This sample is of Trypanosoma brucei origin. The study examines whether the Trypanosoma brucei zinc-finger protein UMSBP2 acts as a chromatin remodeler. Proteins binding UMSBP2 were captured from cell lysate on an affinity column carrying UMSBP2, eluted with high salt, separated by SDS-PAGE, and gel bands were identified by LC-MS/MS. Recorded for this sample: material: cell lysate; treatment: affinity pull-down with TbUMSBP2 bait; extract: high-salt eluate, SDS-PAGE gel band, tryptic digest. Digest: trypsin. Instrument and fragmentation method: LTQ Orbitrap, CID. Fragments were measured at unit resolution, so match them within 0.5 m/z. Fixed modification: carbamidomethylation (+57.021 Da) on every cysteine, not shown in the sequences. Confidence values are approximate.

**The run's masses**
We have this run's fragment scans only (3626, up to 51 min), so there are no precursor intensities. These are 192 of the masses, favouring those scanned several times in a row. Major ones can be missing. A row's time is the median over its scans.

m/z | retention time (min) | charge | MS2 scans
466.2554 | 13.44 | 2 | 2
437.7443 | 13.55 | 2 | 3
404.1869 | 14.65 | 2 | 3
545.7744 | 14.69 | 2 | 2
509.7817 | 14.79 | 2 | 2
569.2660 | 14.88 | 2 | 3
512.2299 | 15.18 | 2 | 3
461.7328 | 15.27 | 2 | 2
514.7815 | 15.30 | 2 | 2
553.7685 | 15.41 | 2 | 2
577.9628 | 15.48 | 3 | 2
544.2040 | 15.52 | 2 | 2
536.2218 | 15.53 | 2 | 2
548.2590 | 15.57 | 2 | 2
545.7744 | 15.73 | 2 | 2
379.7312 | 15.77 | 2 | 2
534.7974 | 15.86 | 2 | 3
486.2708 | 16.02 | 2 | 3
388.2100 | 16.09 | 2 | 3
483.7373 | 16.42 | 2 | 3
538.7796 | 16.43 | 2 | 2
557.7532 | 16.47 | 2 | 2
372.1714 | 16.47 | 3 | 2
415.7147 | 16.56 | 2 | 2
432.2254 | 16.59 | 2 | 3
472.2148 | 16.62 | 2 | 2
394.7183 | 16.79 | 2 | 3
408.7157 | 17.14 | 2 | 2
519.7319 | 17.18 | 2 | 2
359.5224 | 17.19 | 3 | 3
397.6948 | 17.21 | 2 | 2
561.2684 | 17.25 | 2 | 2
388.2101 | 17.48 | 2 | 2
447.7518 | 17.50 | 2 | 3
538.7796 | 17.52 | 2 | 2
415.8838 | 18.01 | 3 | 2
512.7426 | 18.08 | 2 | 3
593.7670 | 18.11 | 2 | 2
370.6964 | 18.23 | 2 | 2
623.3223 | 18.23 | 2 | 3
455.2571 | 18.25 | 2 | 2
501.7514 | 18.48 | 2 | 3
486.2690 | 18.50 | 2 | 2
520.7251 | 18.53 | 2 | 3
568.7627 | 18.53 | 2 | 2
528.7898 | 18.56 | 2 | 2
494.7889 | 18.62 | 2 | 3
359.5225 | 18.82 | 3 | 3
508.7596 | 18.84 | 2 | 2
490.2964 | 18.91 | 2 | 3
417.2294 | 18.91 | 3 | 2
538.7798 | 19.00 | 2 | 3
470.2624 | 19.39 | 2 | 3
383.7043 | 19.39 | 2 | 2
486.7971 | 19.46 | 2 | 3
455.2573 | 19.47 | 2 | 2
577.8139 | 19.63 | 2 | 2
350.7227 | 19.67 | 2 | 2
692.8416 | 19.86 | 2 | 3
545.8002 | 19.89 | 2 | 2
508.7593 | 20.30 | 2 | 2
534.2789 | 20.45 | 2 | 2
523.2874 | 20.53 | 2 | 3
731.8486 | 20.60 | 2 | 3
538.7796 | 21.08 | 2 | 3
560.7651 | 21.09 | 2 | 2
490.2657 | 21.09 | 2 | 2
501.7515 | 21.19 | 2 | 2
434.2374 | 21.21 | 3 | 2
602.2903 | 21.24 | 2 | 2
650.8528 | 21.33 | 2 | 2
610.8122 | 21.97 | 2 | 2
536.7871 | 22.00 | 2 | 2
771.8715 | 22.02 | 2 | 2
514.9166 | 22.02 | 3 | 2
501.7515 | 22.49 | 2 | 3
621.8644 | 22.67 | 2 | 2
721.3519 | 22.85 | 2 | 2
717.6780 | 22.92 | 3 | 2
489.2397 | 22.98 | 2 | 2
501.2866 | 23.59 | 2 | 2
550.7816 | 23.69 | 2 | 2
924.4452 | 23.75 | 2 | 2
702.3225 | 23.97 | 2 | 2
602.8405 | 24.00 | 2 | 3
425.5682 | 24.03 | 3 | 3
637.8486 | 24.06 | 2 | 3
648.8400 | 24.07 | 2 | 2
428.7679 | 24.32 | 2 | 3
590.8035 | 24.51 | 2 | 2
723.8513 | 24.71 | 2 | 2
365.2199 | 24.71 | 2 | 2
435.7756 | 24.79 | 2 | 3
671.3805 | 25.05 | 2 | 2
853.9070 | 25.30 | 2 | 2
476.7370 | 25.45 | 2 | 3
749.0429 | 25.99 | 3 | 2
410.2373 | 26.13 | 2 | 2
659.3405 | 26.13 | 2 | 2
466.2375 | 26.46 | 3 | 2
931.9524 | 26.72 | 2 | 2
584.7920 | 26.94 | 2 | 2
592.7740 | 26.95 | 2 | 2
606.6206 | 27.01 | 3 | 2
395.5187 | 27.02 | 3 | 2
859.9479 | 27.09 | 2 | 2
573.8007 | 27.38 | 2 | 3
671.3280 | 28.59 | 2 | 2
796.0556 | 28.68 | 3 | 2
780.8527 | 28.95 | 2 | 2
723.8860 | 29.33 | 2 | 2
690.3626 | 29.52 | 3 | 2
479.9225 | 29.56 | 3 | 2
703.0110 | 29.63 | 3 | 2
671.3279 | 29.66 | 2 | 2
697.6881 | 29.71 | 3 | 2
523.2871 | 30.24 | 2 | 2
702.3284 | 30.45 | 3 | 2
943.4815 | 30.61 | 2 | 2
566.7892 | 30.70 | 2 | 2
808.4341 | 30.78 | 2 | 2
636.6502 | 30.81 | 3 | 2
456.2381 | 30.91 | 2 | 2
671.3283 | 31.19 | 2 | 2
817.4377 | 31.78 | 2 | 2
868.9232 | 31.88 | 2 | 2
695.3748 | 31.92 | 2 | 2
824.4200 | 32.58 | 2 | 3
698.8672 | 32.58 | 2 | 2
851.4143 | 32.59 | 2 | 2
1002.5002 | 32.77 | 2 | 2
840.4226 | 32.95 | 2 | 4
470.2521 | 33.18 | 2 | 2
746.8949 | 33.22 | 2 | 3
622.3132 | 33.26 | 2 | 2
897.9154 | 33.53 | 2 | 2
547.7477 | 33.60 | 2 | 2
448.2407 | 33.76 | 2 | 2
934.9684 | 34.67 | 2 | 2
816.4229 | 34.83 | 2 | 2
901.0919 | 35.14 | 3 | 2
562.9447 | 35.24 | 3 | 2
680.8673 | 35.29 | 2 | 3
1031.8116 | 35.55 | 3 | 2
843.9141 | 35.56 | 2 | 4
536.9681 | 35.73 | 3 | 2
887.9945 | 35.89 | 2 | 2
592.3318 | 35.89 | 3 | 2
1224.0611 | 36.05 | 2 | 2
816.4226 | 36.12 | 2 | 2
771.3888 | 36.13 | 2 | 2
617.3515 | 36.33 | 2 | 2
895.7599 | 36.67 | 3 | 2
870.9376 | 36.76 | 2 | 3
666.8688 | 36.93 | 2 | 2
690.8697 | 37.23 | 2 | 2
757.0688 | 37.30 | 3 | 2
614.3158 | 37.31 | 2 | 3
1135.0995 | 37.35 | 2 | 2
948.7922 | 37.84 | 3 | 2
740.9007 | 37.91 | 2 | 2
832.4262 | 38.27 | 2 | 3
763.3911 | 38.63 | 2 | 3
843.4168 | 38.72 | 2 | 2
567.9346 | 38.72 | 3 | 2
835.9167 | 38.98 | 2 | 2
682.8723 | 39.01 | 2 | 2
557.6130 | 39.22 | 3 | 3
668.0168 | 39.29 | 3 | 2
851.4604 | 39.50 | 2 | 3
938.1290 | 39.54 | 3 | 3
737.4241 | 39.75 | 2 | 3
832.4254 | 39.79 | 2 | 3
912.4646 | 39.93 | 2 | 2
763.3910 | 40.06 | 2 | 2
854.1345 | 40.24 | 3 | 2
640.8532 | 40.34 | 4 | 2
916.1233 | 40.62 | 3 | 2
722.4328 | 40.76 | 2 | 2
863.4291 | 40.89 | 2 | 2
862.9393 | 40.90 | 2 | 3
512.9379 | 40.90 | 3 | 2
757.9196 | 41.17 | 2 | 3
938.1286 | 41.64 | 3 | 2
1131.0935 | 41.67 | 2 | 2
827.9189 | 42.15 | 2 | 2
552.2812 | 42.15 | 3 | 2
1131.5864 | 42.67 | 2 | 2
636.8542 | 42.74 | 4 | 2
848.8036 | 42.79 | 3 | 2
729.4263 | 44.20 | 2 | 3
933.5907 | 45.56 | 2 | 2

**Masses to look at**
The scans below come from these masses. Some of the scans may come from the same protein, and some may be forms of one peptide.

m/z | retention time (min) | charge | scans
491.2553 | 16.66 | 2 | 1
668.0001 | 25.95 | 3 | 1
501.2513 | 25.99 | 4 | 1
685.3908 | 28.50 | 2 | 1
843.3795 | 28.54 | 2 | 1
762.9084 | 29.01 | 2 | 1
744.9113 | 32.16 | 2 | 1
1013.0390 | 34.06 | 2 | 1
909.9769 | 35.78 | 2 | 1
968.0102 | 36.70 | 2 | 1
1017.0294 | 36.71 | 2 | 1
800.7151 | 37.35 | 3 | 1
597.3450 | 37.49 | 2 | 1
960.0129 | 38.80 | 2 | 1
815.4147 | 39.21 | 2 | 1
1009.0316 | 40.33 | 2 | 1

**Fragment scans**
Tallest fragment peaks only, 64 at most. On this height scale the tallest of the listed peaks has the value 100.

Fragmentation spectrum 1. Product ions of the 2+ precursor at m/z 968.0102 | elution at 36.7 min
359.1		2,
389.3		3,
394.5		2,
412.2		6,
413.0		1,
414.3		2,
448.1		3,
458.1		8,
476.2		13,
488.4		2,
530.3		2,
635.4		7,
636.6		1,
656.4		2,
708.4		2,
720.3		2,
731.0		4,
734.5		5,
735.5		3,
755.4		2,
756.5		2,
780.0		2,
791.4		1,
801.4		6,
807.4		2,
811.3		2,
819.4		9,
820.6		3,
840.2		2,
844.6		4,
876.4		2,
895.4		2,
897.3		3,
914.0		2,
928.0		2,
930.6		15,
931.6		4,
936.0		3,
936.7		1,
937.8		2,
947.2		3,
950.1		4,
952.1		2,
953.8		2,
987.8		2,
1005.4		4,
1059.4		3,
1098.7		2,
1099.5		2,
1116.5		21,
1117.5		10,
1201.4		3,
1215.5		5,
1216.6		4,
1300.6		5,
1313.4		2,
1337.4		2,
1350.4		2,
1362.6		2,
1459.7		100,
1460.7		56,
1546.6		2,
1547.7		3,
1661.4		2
Proposed sequence: TM[Oxidation]AGVPFVGEPVVFVNQK - firm
Source protein: Xaa-Pro dipeptidase (Tb09.211.4330, Q38D78)
Assigned peaks: 359.1 = b4-H2O, 389.3 = y3, 448.1 = a5, 458.1 = b5-H2O, 476.2 = b5, 635.4 = y5, 636.6 = y5 13C, 720.3 = b7, 734.5 = y6, 735.5 = y6 13C, 780.0 = y14(2+), 801.4 = b8-H2O, 819.4 = b8, 820.6 = b8 13C, 876.4 = b9, 930.6 = y8, 931.6 = y8 13C, 1005.4 = b10, 1059.4 = y9, 1099.5 = y10-NH3, 1116.5 = y10, 1117.5 = y10 13C, 1201.4 = b12, 1215.5 = y11, 1216.6 = y11 13C, 1300.6 = b13, 1459.7 = y13, 1460.7 = y13 13C, 1546.6 = b15, 1547.7 = b15 13C

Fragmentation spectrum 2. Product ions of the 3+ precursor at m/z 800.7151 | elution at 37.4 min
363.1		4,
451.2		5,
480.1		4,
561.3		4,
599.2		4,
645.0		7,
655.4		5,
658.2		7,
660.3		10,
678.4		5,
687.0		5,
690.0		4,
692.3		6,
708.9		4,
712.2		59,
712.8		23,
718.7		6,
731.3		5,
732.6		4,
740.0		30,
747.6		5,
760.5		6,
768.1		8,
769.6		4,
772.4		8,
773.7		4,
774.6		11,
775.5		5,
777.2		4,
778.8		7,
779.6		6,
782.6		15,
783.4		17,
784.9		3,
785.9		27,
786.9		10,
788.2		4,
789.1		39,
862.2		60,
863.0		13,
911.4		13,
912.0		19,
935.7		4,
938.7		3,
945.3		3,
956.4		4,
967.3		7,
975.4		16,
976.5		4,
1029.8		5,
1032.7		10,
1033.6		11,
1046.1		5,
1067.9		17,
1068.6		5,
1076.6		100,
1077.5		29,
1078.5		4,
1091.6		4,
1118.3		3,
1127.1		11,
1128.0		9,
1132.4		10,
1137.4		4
Proposed sequence: FTSDQVMIYNAVLDAHDSVM[Oxidation]K - good; FTSDQVM[Oxidation]IYNAVLDAHDSVMK - speculative
Source protein: Xaa-Pro dipeptidase (Tb09.211.4330, Q38D78)
Assigned peaks (first sequence): 451.2 = b4, 561.3 = b5-H2O, 660.3 = b6-H2O, 678.4 = b6, 712.2 = y19-H2O(3+), 740.0 = y13(2+), 862.2 = y15(2+), 911.4 = y16(2+), 975.4 = y17(2+), 1076.6 = y19(2+), 1127.1 = y20(2+)

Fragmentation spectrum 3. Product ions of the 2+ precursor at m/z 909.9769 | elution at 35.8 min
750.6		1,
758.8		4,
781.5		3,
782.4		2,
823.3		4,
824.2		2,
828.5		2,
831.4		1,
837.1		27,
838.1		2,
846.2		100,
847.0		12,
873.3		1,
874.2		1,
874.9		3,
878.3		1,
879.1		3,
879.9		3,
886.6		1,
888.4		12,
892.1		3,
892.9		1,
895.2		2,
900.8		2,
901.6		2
Proposed sequence: no confident match

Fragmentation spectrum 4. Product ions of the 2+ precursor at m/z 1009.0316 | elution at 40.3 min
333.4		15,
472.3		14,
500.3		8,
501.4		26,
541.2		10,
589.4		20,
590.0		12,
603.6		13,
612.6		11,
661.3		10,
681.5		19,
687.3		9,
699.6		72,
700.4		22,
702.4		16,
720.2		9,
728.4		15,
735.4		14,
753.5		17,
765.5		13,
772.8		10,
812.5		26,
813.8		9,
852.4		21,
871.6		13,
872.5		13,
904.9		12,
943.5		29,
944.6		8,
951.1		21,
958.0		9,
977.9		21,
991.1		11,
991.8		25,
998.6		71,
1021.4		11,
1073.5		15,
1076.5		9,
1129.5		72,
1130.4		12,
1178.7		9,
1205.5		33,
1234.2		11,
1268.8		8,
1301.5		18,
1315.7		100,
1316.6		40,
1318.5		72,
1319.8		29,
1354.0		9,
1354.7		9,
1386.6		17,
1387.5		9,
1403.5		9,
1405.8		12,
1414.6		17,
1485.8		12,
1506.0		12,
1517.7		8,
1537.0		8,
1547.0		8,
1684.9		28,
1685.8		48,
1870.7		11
Proposed sequence: LPASYAVWMGELPTPASVK - firm
Source protein: Xaa-Pro dipeptidase (Tb09.211.4330, Q38D78)
Assigned peaks: 333.4 = y3, 501.4 = y5, 603.6 = b6, 681.5 = y7-H2O, 699.6 = y7, 700.4 = y7 13C, 702.4 = b7, 812.5 = y8, 998.6 = y10, 1076.5 = b10, 1129.5 = y11, 1130.4 = y11 13C, 1205.5 = b11, 1315.7 = y12, 1316.6 = y12 13C, 1318.5 = b12, 1414.6 = y13, 1485.8 = y14, 1684.9 = b16

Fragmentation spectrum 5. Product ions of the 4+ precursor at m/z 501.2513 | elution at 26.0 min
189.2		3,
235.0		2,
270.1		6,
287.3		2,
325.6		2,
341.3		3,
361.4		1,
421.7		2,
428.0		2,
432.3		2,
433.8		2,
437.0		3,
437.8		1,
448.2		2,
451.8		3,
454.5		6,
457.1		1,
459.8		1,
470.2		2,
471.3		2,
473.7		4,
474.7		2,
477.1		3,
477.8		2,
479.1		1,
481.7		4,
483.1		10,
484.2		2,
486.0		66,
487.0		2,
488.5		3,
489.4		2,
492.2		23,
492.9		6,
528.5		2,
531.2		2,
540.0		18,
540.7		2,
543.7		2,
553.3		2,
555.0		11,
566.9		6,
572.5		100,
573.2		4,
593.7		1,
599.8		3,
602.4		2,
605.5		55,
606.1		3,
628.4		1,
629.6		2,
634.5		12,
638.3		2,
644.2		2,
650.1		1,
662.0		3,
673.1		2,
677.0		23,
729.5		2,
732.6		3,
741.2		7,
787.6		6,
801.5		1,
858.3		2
Proposed sequence: TSVPHQPFYAGEDELRR - firm
Source protein: Uncharacterized protein (Tb03.25B21.124, Q57XJ6)
Assigned peaks: 189.2 = b2, 270.1 = b3-H2O, 540.0 = y13(3+), 555.0 = y9(2+), 572.5 = y14(3+), 573.2 = y4, 605.5 = y15(3+), 634.5 = y16(3+), 677.0 = y11(2+)

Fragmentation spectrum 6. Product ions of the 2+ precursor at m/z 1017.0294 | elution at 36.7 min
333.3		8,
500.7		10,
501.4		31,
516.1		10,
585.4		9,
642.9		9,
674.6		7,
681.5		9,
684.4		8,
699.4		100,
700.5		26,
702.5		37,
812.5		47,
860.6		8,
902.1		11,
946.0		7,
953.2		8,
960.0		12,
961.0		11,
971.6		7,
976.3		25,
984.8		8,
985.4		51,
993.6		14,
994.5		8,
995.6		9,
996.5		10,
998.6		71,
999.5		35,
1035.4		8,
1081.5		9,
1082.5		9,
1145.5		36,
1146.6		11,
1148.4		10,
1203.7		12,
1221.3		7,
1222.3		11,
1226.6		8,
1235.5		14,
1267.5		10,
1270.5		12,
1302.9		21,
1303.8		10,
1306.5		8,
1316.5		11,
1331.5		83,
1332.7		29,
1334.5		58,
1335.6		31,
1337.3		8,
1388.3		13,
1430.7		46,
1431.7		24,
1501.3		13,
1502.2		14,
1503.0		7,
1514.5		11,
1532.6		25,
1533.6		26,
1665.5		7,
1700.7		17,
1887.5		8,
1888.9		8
Compared with scan 4, the neutral mass is about 16.00 Da heavier. Recurring here: that scan's b7, y3, y5, y7, y8 and y10. Moved by the same mass: scan 4's b12 to 1334.5, b16 to 1700.7, y11 to 1145.5, y12 to 1331.5, y13 to 1430.7.
Proposed sequence: LPASYAVWM[Oxidation]GELPTPASVK - firm
Source protein: Xaa-Pro dipeptidase (Tb09.211.4330, Q38D78)
Assigned peaks: 333.3 = y3, 501.4 = y5, 585.4 = b6-H2O or y6-NH3, 681.5 = y7-H2O, 684.4 = b7-H2O, 699.4 = y7, 700.5 = y7 13C, 702.5 = b7, 812.5 = y8, 860.6 = a8, 998.6 = y10, 999.5 = y10 13C, 1035.4 = b9, 1145.5 = y11, 1146.6 = y11 13C, 1203.7 = b11-H2O, 1306.5 = a12, 1331.5 = y12, 1334.5 = b12, 1335.6 = b12 13C, 1430.7 = y13, 1532.6 = b14, 1533.6 = b14 13C, 1700.7 = b16

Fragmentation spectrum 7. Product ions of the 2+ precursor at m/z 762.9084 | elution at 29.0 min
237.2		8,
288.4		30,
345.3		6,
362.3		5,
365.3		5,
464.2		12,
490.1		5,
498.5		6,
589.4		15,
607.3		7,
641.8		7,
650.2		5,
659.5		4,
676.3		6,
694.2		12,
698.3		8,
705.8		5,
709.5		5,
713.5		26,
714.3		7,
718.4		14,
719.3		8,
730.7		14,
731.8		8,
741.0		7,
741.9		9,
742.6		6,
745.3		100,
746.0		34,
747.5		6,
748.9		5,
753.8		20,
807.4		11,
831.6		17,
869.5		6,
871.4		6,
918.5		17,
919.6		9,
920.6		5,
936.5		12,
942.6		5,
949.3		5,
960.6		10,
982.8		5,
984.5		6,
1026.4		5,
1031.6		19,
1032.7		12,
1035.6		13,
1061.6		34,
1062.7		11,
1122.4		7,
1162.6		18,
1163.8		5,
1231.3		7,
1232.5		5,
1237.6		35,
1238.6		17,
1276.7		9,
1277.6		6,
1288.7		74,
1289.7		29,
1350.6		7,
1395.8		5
Proposed sequence: VHGGITELEVSDIR - firm
Source protein: Uncharacterized protein (Tb03.25B21.124, Q57XJ6)
Assigned peaks: 237.2 = b2, 288.4 = y2, 464.2 = b5, 490.1 = y4, 589.4 = y5, 676.3 = b7-H2O, 713.5 = y13(2+), 718.4 = y6, 719.3 = y6 13C, 753.8 = precursor-H2O(2+), 807.4 = b8, 831.6 = y7, 918.5 = b9-H2O, 919.6 = b9-H2O 13C, 936.5 = b9, 942.6 = y8-H2O, 960.6 = y8, 1035.6 = b10, 1061.6 = y9, 1062.7 = y9 13C, 1237.6 = b12, 1238.6 = b12 13C, 1288.7 = y12, 1289.7 = y12 13C, 1350.6 = b13

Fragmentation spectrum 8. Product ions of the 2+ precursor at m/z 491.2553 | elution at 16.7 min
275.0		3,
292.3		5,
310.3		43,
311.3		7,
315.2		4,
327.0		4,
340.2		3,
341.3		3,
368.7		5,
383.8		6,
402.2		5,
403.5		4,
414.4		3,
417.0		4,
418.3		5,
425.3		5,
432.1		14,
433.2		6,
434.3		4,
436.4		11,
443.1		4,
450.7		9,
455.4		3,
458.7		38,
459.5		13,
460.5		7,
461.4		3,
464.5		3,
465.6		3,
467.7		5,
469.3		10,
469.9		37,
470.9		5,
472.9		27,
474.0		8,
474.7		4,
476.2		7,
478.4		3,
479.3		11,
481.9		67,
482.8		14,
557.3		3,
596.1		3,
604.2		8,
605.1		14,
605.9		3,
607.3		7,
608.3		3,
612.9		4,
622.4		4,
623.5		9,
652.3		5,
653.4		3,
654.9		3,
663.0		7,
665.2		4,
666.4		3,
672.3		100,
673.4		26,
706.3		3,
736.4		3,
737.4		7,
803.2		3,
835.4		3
Proposed sequence: TALRDDYK - fair
Source protein: Uncharacterized protein (Tb03.25B21.124, Q57XJ6), if the peptide is right
Assigned peaks: 310.3 = y2, 481.9 = precursor-H2O(2+), 557.3 = b5, 672.3 = b6, 673.4 = b6 13C, 835.4 = b7

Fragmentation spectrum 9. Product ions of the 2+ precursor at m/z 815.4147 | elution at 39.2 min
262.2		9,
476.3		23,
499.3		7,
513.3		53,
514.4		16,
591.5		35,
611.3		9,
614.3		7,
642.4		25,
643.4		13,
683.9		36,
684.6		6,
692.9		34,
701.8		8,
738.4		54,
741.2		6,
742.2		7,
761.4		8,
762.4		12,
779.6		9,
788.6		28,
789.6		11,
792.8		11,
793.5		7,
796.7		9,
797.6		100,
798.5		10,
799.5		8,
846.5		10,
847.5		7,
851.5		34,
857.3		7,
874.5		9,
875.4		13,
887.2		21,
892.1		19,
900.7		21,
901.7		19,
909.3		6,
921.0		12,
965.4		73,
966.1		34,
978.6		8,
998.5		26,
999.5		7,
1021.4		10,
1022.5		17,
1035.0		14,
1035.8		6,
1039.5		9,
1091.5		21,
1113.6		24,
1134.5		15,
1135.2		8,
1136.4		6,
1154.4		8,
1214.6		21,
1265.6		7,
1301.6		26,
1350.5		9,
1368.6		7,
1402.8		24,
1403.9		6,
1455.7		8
Proposed sequence: LNTSTDFLFDTLSR - firm
Source protein: Xaa-Pro dipeptidase (Tb09.211.4330, Q38D78)
Assigned peaks: 262.2 = y2, 476.3 = y4, 499.3 = b5-H2O, 591.5 = y5, 614.3 = b6-H2O, 642.4 = y11-H2O(2+), 692.9 = y12-H2O(2+), 701.8 = y12(2+), 738.4 = y6, 761.4 = b7-H2O, 762.4 = b7-NH3, 851.5 = y7, 874.5 = b8-H2O, 875.4 = b8-NH3, 998.5 = y8, 999.5 = y8 13C, 1021.4 = b9-H2O, 1022.5 = b9-NH3, 1039.5 = b9, 1113.6 = y9, 1154.4 = b10, 1214.6 = y10, 1301.6 = y11, 1368.6 = b12, 1402.8 = y12, 1403.9 = y12 13C, 1455.7 = b13

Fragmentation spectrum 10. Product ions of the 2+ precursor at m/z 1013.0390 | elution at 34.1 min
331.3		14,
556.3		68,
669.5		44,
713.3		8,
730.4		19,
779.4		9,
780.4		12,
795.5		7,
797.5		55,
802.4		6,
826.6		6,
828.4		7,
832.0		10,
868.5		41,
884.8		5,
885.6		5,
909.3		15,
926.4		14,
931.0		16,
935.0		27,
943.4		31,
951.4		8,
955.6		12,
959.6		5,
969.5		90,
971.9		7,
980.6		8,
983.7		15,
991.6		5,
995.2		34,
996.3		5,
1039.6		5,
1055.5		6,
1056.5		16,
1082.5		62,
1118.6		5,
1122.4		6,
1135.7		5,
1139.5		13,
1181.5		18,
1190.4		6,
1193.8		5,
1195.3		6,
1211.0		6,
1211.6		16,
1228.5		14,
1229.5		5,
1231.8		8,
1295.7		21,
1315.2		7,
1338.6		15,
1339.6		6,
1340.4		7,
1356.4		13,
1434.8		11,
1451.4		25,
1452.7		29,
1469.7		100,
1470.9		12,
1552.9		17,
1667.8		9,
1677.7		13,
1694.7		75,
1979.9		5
Proposed sequence: GVNSDSGLNVLTAQLPQPSK - firm
Source protein: Xaa-Pro dipeptidase (Tb09.211.4330, Q38D78)
Assigned peaks: 331.3 = y3, 556.3 = y5, 669.5 = y6, 713.3 = b8-NH3, 730.4 = b8, 779.4 = y7-H2O, 780.4 = y7-NH3, 797.5 = y7, 868.5 = y8, 926.4 = b10-NH3, 935.0 = y18(2+), 943.4 = b10, 951.4 = y9-H2O, 969.5 = y9, 1039.6 = b11-NH3, 1056.5 = b11, 1082.5 = y10, 1139.5 = b12-H2O, 1181.5 = y11, 1211.6 = b13-NH3, 1228.5 = b13, 1229.5 = b13 13C, 1295.7 = y12, 1338.6 = b14-H2O, 1356.4 = b14, 1452.7 = b15-NH3, 1469.7 = b15, 1470.9 = b15 13C, 1552.9 = y15, 1667.8 = y16, 1677.7 = b17-NH3, 1694.7 = b17

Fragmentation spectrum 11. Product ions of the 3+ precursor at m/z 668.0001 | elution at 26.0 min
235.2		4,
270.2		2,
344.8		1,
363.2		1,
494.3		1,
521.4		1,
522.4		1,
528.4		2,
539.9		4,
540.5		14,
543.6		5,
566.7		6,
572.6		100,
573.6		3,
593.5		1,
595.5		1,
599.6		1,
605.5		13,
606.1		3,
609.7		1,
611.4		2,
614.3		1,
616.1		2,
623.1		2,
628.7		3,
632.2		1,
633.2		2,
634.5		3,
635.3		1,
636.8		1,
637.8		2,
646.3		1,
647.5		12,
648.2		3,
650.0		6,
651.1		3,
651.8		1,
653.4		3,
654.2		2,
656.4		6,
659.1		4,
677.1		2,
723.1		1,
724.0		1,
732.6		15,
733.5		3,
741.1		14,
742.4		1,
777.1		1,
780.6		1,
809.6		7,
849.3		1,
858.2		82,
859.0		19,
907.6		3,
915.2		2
Same neutral mass as scan 5, at another charge and at about the same time. Recurring here: scan 5's y11(2+), y14(3+) and y15(3+).
Proposed sequence: TSVPHQPFYAGEDELRR - firm
Source protein: Uncharacterized protein (Tb03.25B21.124, Q57XJ6)
Assigned peaks: 270.2 = b3-H2O, 572.6 = y14(3+), 605.5 = y15(3+), 677.1 = y11(2+), 741.1 = y12(2+), 809.6 = y13(2+), 858.2 = y14(2+), 907.6 = y15(2+)

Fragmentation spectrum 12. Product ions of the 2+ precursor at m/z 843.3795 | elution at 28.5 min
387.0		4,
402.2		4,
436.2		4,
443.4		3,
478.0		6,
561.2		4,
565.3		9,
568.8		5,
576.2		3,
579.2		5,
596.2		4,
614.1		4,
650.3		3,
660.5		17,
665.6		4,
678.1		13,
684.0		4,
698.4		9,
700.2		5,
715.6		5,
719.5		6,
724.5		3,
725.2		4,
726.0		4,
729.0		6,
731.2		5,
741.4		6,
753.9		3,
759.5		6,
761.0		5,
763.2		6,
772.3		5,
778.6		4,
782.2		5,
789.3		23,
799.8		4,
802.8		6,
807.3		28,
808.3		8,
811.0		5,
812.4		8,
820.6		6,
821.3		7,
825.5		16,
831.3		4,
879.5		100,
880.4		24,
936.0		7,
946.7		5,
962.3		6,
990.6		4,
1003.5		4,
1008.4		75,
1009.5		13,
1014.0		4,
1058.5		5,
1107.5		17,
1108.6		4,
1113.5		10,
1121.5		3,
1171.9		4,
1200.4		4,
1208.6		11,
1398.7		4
Proposed sequence: GM[Oxidation]CLTVEPGCYINR - firm
Source protein: Xaa-Pro dipeptidase (Tb09.211.4330, Q38D78)
Assigned peaks: 402.2 = y3, 478.0 = b4, 561.2 = b5-H2O, 565.3 = y4, 579.2 = b5, 650.3 = a6, 660.5 = b6-H2O, 678.1 = b6, 725.2 = y5, 741.4 = y12(2+), 782.2 = y6, 789.3 = b7-H2O, 807.3 = b7, 808.3 = b7 13C, 879.5 = y7, 880.4 = y7 13C, 1008.4 = y8, 1009.5 = y8 13C, 1107.5 = y9, 1108.6 = y9 13C, 1121.5 = b10, 1208.6 = y10

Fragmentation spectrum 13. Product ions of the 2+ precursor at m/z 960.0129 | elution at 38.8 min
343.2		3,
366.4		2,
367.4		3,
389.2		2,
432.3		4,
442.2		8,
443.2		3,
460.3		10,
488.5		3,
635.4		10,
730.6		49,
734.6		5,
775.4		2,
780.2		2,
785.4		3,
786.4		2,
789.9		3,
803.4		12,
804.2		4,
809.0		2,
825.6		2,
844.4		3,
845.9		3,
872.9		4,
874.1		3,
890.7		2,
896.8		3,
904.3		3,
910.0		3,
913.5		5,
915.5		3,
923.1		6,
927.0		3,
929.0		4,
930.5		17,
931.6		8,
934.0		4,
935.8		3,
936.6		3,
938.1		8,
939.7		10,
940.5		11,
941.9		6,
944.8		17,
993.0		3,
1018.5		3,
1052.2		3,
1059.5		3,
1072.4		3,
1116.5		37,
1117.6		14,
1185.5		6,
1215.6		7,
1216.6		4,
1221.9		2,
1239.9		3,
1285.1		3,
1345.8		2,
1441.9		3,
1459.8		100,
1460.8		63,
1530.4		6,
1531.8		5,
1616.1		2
Against scan 1, this peptide measures about 15.99 Da lighter. Shared peaks include that scan's y3, y5, y8, y9, y10, y11 and y13. Moved by the same mass: that scan's b5 to 460.3, b8 to 803.4, b12 to 1185.5.
Proposed sequence: TMAGVPFVGEPVVFVNQK - firm
Source protein: Xaa-Pro dipeptidase (Tb09.211.4330, Q38D78)
Assigned peaks: 343.2 = b4-H2O, 389.2 = y3, 432.3 = a5, 442.2 = b5-H2O, 443.2 = b5-H2O 13C, 460.3 = b5, 635.4 = y5, 730.6 = y13(2+), 775.4 = a8, 785.4 = b8-H2O, 803.4 = b8, 804.2 = b8 13C, 913.5 = y8-NH3, 930.5 = y8, 931.6 = y8 13C, 1059.5 = y9, 1116.5 = y10, 1117.6 = y10 13C, 1185.5 = b12, 1215.6 = y11, 1216.6 = y11 13C, 1345.8 = y12-NH3, 1459.8 = y13, 1460.8 = y13 13C

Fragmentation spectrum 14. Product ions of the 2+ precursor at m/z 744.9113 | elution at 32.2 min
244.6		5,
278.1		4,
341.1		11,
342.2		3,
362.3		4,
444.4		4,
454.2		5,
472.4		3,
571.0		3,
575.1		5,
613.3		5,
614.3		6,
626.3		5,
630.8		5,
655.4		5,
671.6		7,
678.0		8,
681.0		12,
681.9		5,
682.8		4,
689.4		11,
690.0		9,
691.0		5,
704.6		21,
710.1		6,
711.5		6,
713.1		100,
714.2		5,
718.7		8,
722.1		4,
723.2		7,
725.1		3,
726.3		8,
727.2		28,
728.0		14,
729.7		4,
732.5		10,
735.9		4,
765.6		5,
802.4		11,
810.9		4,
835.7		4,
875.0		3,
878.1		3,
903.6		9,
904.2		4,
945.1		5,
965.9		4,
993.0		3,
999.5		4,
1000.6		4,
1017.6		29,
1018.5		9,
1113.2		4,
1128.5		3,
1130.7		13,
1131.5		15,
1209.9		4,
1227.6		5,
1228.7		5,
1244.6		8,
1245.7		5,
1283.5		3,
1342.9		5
Proposed sequence: M[Oxidation]PNINTINTLITK - firm
Source protein: Uncharacterized protein (Tb03.25B21.124, Q57XJ6)
Assigned peaks: 341.1 = b3-H2O, 444.4 = a4, 454.2 = b4-H2O, 472.4 = b4, 689.4 = y6, 735.9 = precursor-H2O(2+), 802.4 = y7, 903.6 = y8, 999.5 = y9-H2O, 1000.6 = y9-NH3, 1017.6 = y9, 1018.5 = y9 13C, 1128.5 = b10, 1130.7 = y10, 1227.6 = y11-NH3, 1244.6 = y11, 1245.7 = y11 13C, 1342.9 = b12

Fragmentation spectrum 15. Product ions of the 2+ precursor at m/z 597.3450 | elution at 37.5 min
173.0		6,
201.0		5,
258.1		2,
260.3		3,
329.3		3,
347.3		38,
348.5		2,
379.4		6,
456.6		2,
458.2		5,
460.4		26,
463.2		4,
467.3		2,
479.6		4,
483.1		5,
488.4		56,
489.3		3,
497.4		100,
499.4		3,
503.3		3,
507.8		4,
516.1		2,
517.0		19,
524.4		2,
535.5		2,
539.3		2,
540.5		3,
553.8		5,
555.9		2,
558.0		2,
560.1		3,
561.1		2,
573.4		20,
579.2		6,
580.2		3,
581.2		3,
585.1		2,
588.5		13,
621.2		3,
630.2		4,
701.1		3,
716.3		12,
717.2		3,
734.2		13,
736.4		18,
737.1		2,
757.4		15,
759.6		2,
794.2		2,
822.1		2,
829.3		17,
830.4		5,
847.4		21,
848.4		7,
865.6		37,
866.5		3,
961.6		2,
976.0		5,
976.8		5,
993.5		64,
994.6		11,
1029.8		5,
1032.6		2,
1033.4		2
Proposed sequence: SIQEYILSLK - firm
Source protein: Uncharacterized protein (Tb03.25B21.124, Q57XJ6)
Assigned peaks: 173.0 = a2, 201.0 = b2, 260.3 = y2, 347.3 = y3, 458.2 = b4, 460.4 = y4, 488.4 = y8-H2O(2+), 497.4 = y8(2+), 553.8 = y9(2+), 573.4 = y5, 588.5 = precursor-H2O(2+), 621.2 = b5, 716.3 = b6-H2O, 734.2 = b6, 736.4 = y6, 829.3 = b7-H2O, 847.4 = b7, 865.6 = y7, 866.5 = y7 13C, 993.5 = y8, 994.6 = y8 13C

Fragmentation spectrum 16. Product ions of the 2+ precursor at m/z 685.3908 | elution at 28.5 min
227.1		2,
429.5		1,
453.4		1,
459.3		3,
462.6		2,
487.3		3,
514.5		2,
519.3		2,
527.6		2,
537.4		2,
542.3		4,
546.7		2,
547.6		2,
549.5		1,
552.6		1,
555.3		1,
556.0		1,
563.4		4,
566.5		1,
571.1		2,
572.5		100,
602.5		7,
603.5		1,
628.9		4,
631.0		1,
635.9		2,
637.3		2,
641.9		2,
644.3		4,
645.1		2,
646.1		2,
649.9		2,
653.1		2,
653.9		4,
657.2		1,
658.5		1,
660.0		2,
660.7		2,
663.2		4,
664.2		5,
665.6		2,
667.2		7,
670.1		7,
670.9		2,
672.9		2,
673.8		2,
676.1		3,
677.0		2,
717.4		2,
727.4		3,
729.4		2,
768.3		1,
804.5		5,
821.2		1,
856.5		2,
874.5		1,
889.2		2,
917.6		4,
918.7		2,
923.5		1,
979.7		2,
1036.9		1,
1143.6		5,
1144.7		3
Proposed sequence: ILPEISDDALKR - firm
Source protein: Uncharacterized protein (Tb03.25B21.124, Q57XJ6)
Assigned peaks: 459.3 = y8(2+), 487.3 = y4, 563.4 = y10-H2O(2+), 572.5 = y10(2+), 602.5 = y5, 603.5 = y5 13C, 628.9 = y11(2+), 804.5 = y7, 917.6 = y8, 918.7 = y8 13C, 1143.6 = y10, 1144.7 = y10 13C

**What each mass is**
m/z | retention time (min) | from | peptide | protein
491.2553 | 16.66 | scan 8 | TALRDDYK (uncertain) | Tb03.25B21.124, if the peptide is right
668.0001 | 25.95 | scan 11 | TSVPHQPFYAGEDELRR | Tb03.25B21.124
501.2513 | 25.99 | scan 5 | TSVPHQPFYAGEDELRR | Tb03.25B21.124
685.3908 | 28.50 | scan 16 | ILPEISDDALKR | Tb03.25B21.124
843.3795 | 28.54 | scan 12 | GM[Oxidation]CLTVEPGCYINR | Xaa-Pro dipeptidase (Q38D78)
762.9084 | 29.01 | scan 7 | VHGGITELEVSDIR | Tb03.25B21.124
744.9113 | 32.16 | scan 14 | M[Oxidation]PNINTINTLITK | Tb03.25B21.124
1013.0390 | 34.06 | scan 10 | GVNSDSGLNVLTAQLPQPSK | Xaa-Pro dipeptidase (Q38D78)
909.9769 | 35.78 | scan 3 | unassigned | -
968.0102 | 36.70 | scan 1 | TM[Oxidation]AGVPFVGEPVVFVNQK | Xaa-Pro dipeptidase (Q38D78)
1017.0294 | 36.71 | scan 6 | LPASYAVWM[Oxidation]GELPTPASVK | Xaa-Pro dipeptidase (Q38D78)
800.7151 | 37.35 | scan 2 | FTSDQVMIYNAVLDAHDSVM[Oxidation]K (site uncertain) | Xaa-Pro dipeptidase (Q38D78)
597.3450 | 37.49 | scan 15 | SIQEYILSLK | Tb03.25B21.124
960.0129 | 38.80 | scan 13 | TMAGVPFVGEPVVFVNQK | Xaa-Pro dipeptidase (Q38D78)
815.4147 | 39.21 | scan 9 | LNTSTDFLFDTLSR | Xaa-Pro dipeptidase (Q38D78)
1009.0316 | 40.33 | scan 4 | LPASYAVWMGELPTPASVK | Xaa-Pro dipeptidase (Q38D78)

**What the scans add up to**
- Scans 1, 2, 4, 6, 9, 10, 12 and 13: 6 peptides of Xaa-Pro dipeptidase (Tb09.211.4330, Q38D78). These scans cover residues 94-112, 143-176, 288-308, 397-410 and 469-486 of its 489 residues.
- Scans 5, 7, 11, 14, 15 and 16: 5 peptides of Uncharacterized protein (Tb03.25B21.124, Q57XJ6). These scans cover residues 40-52, 87-98, 121-134, 181-190 and 323-339 of its 483 residues. Scan 8 may belong here too.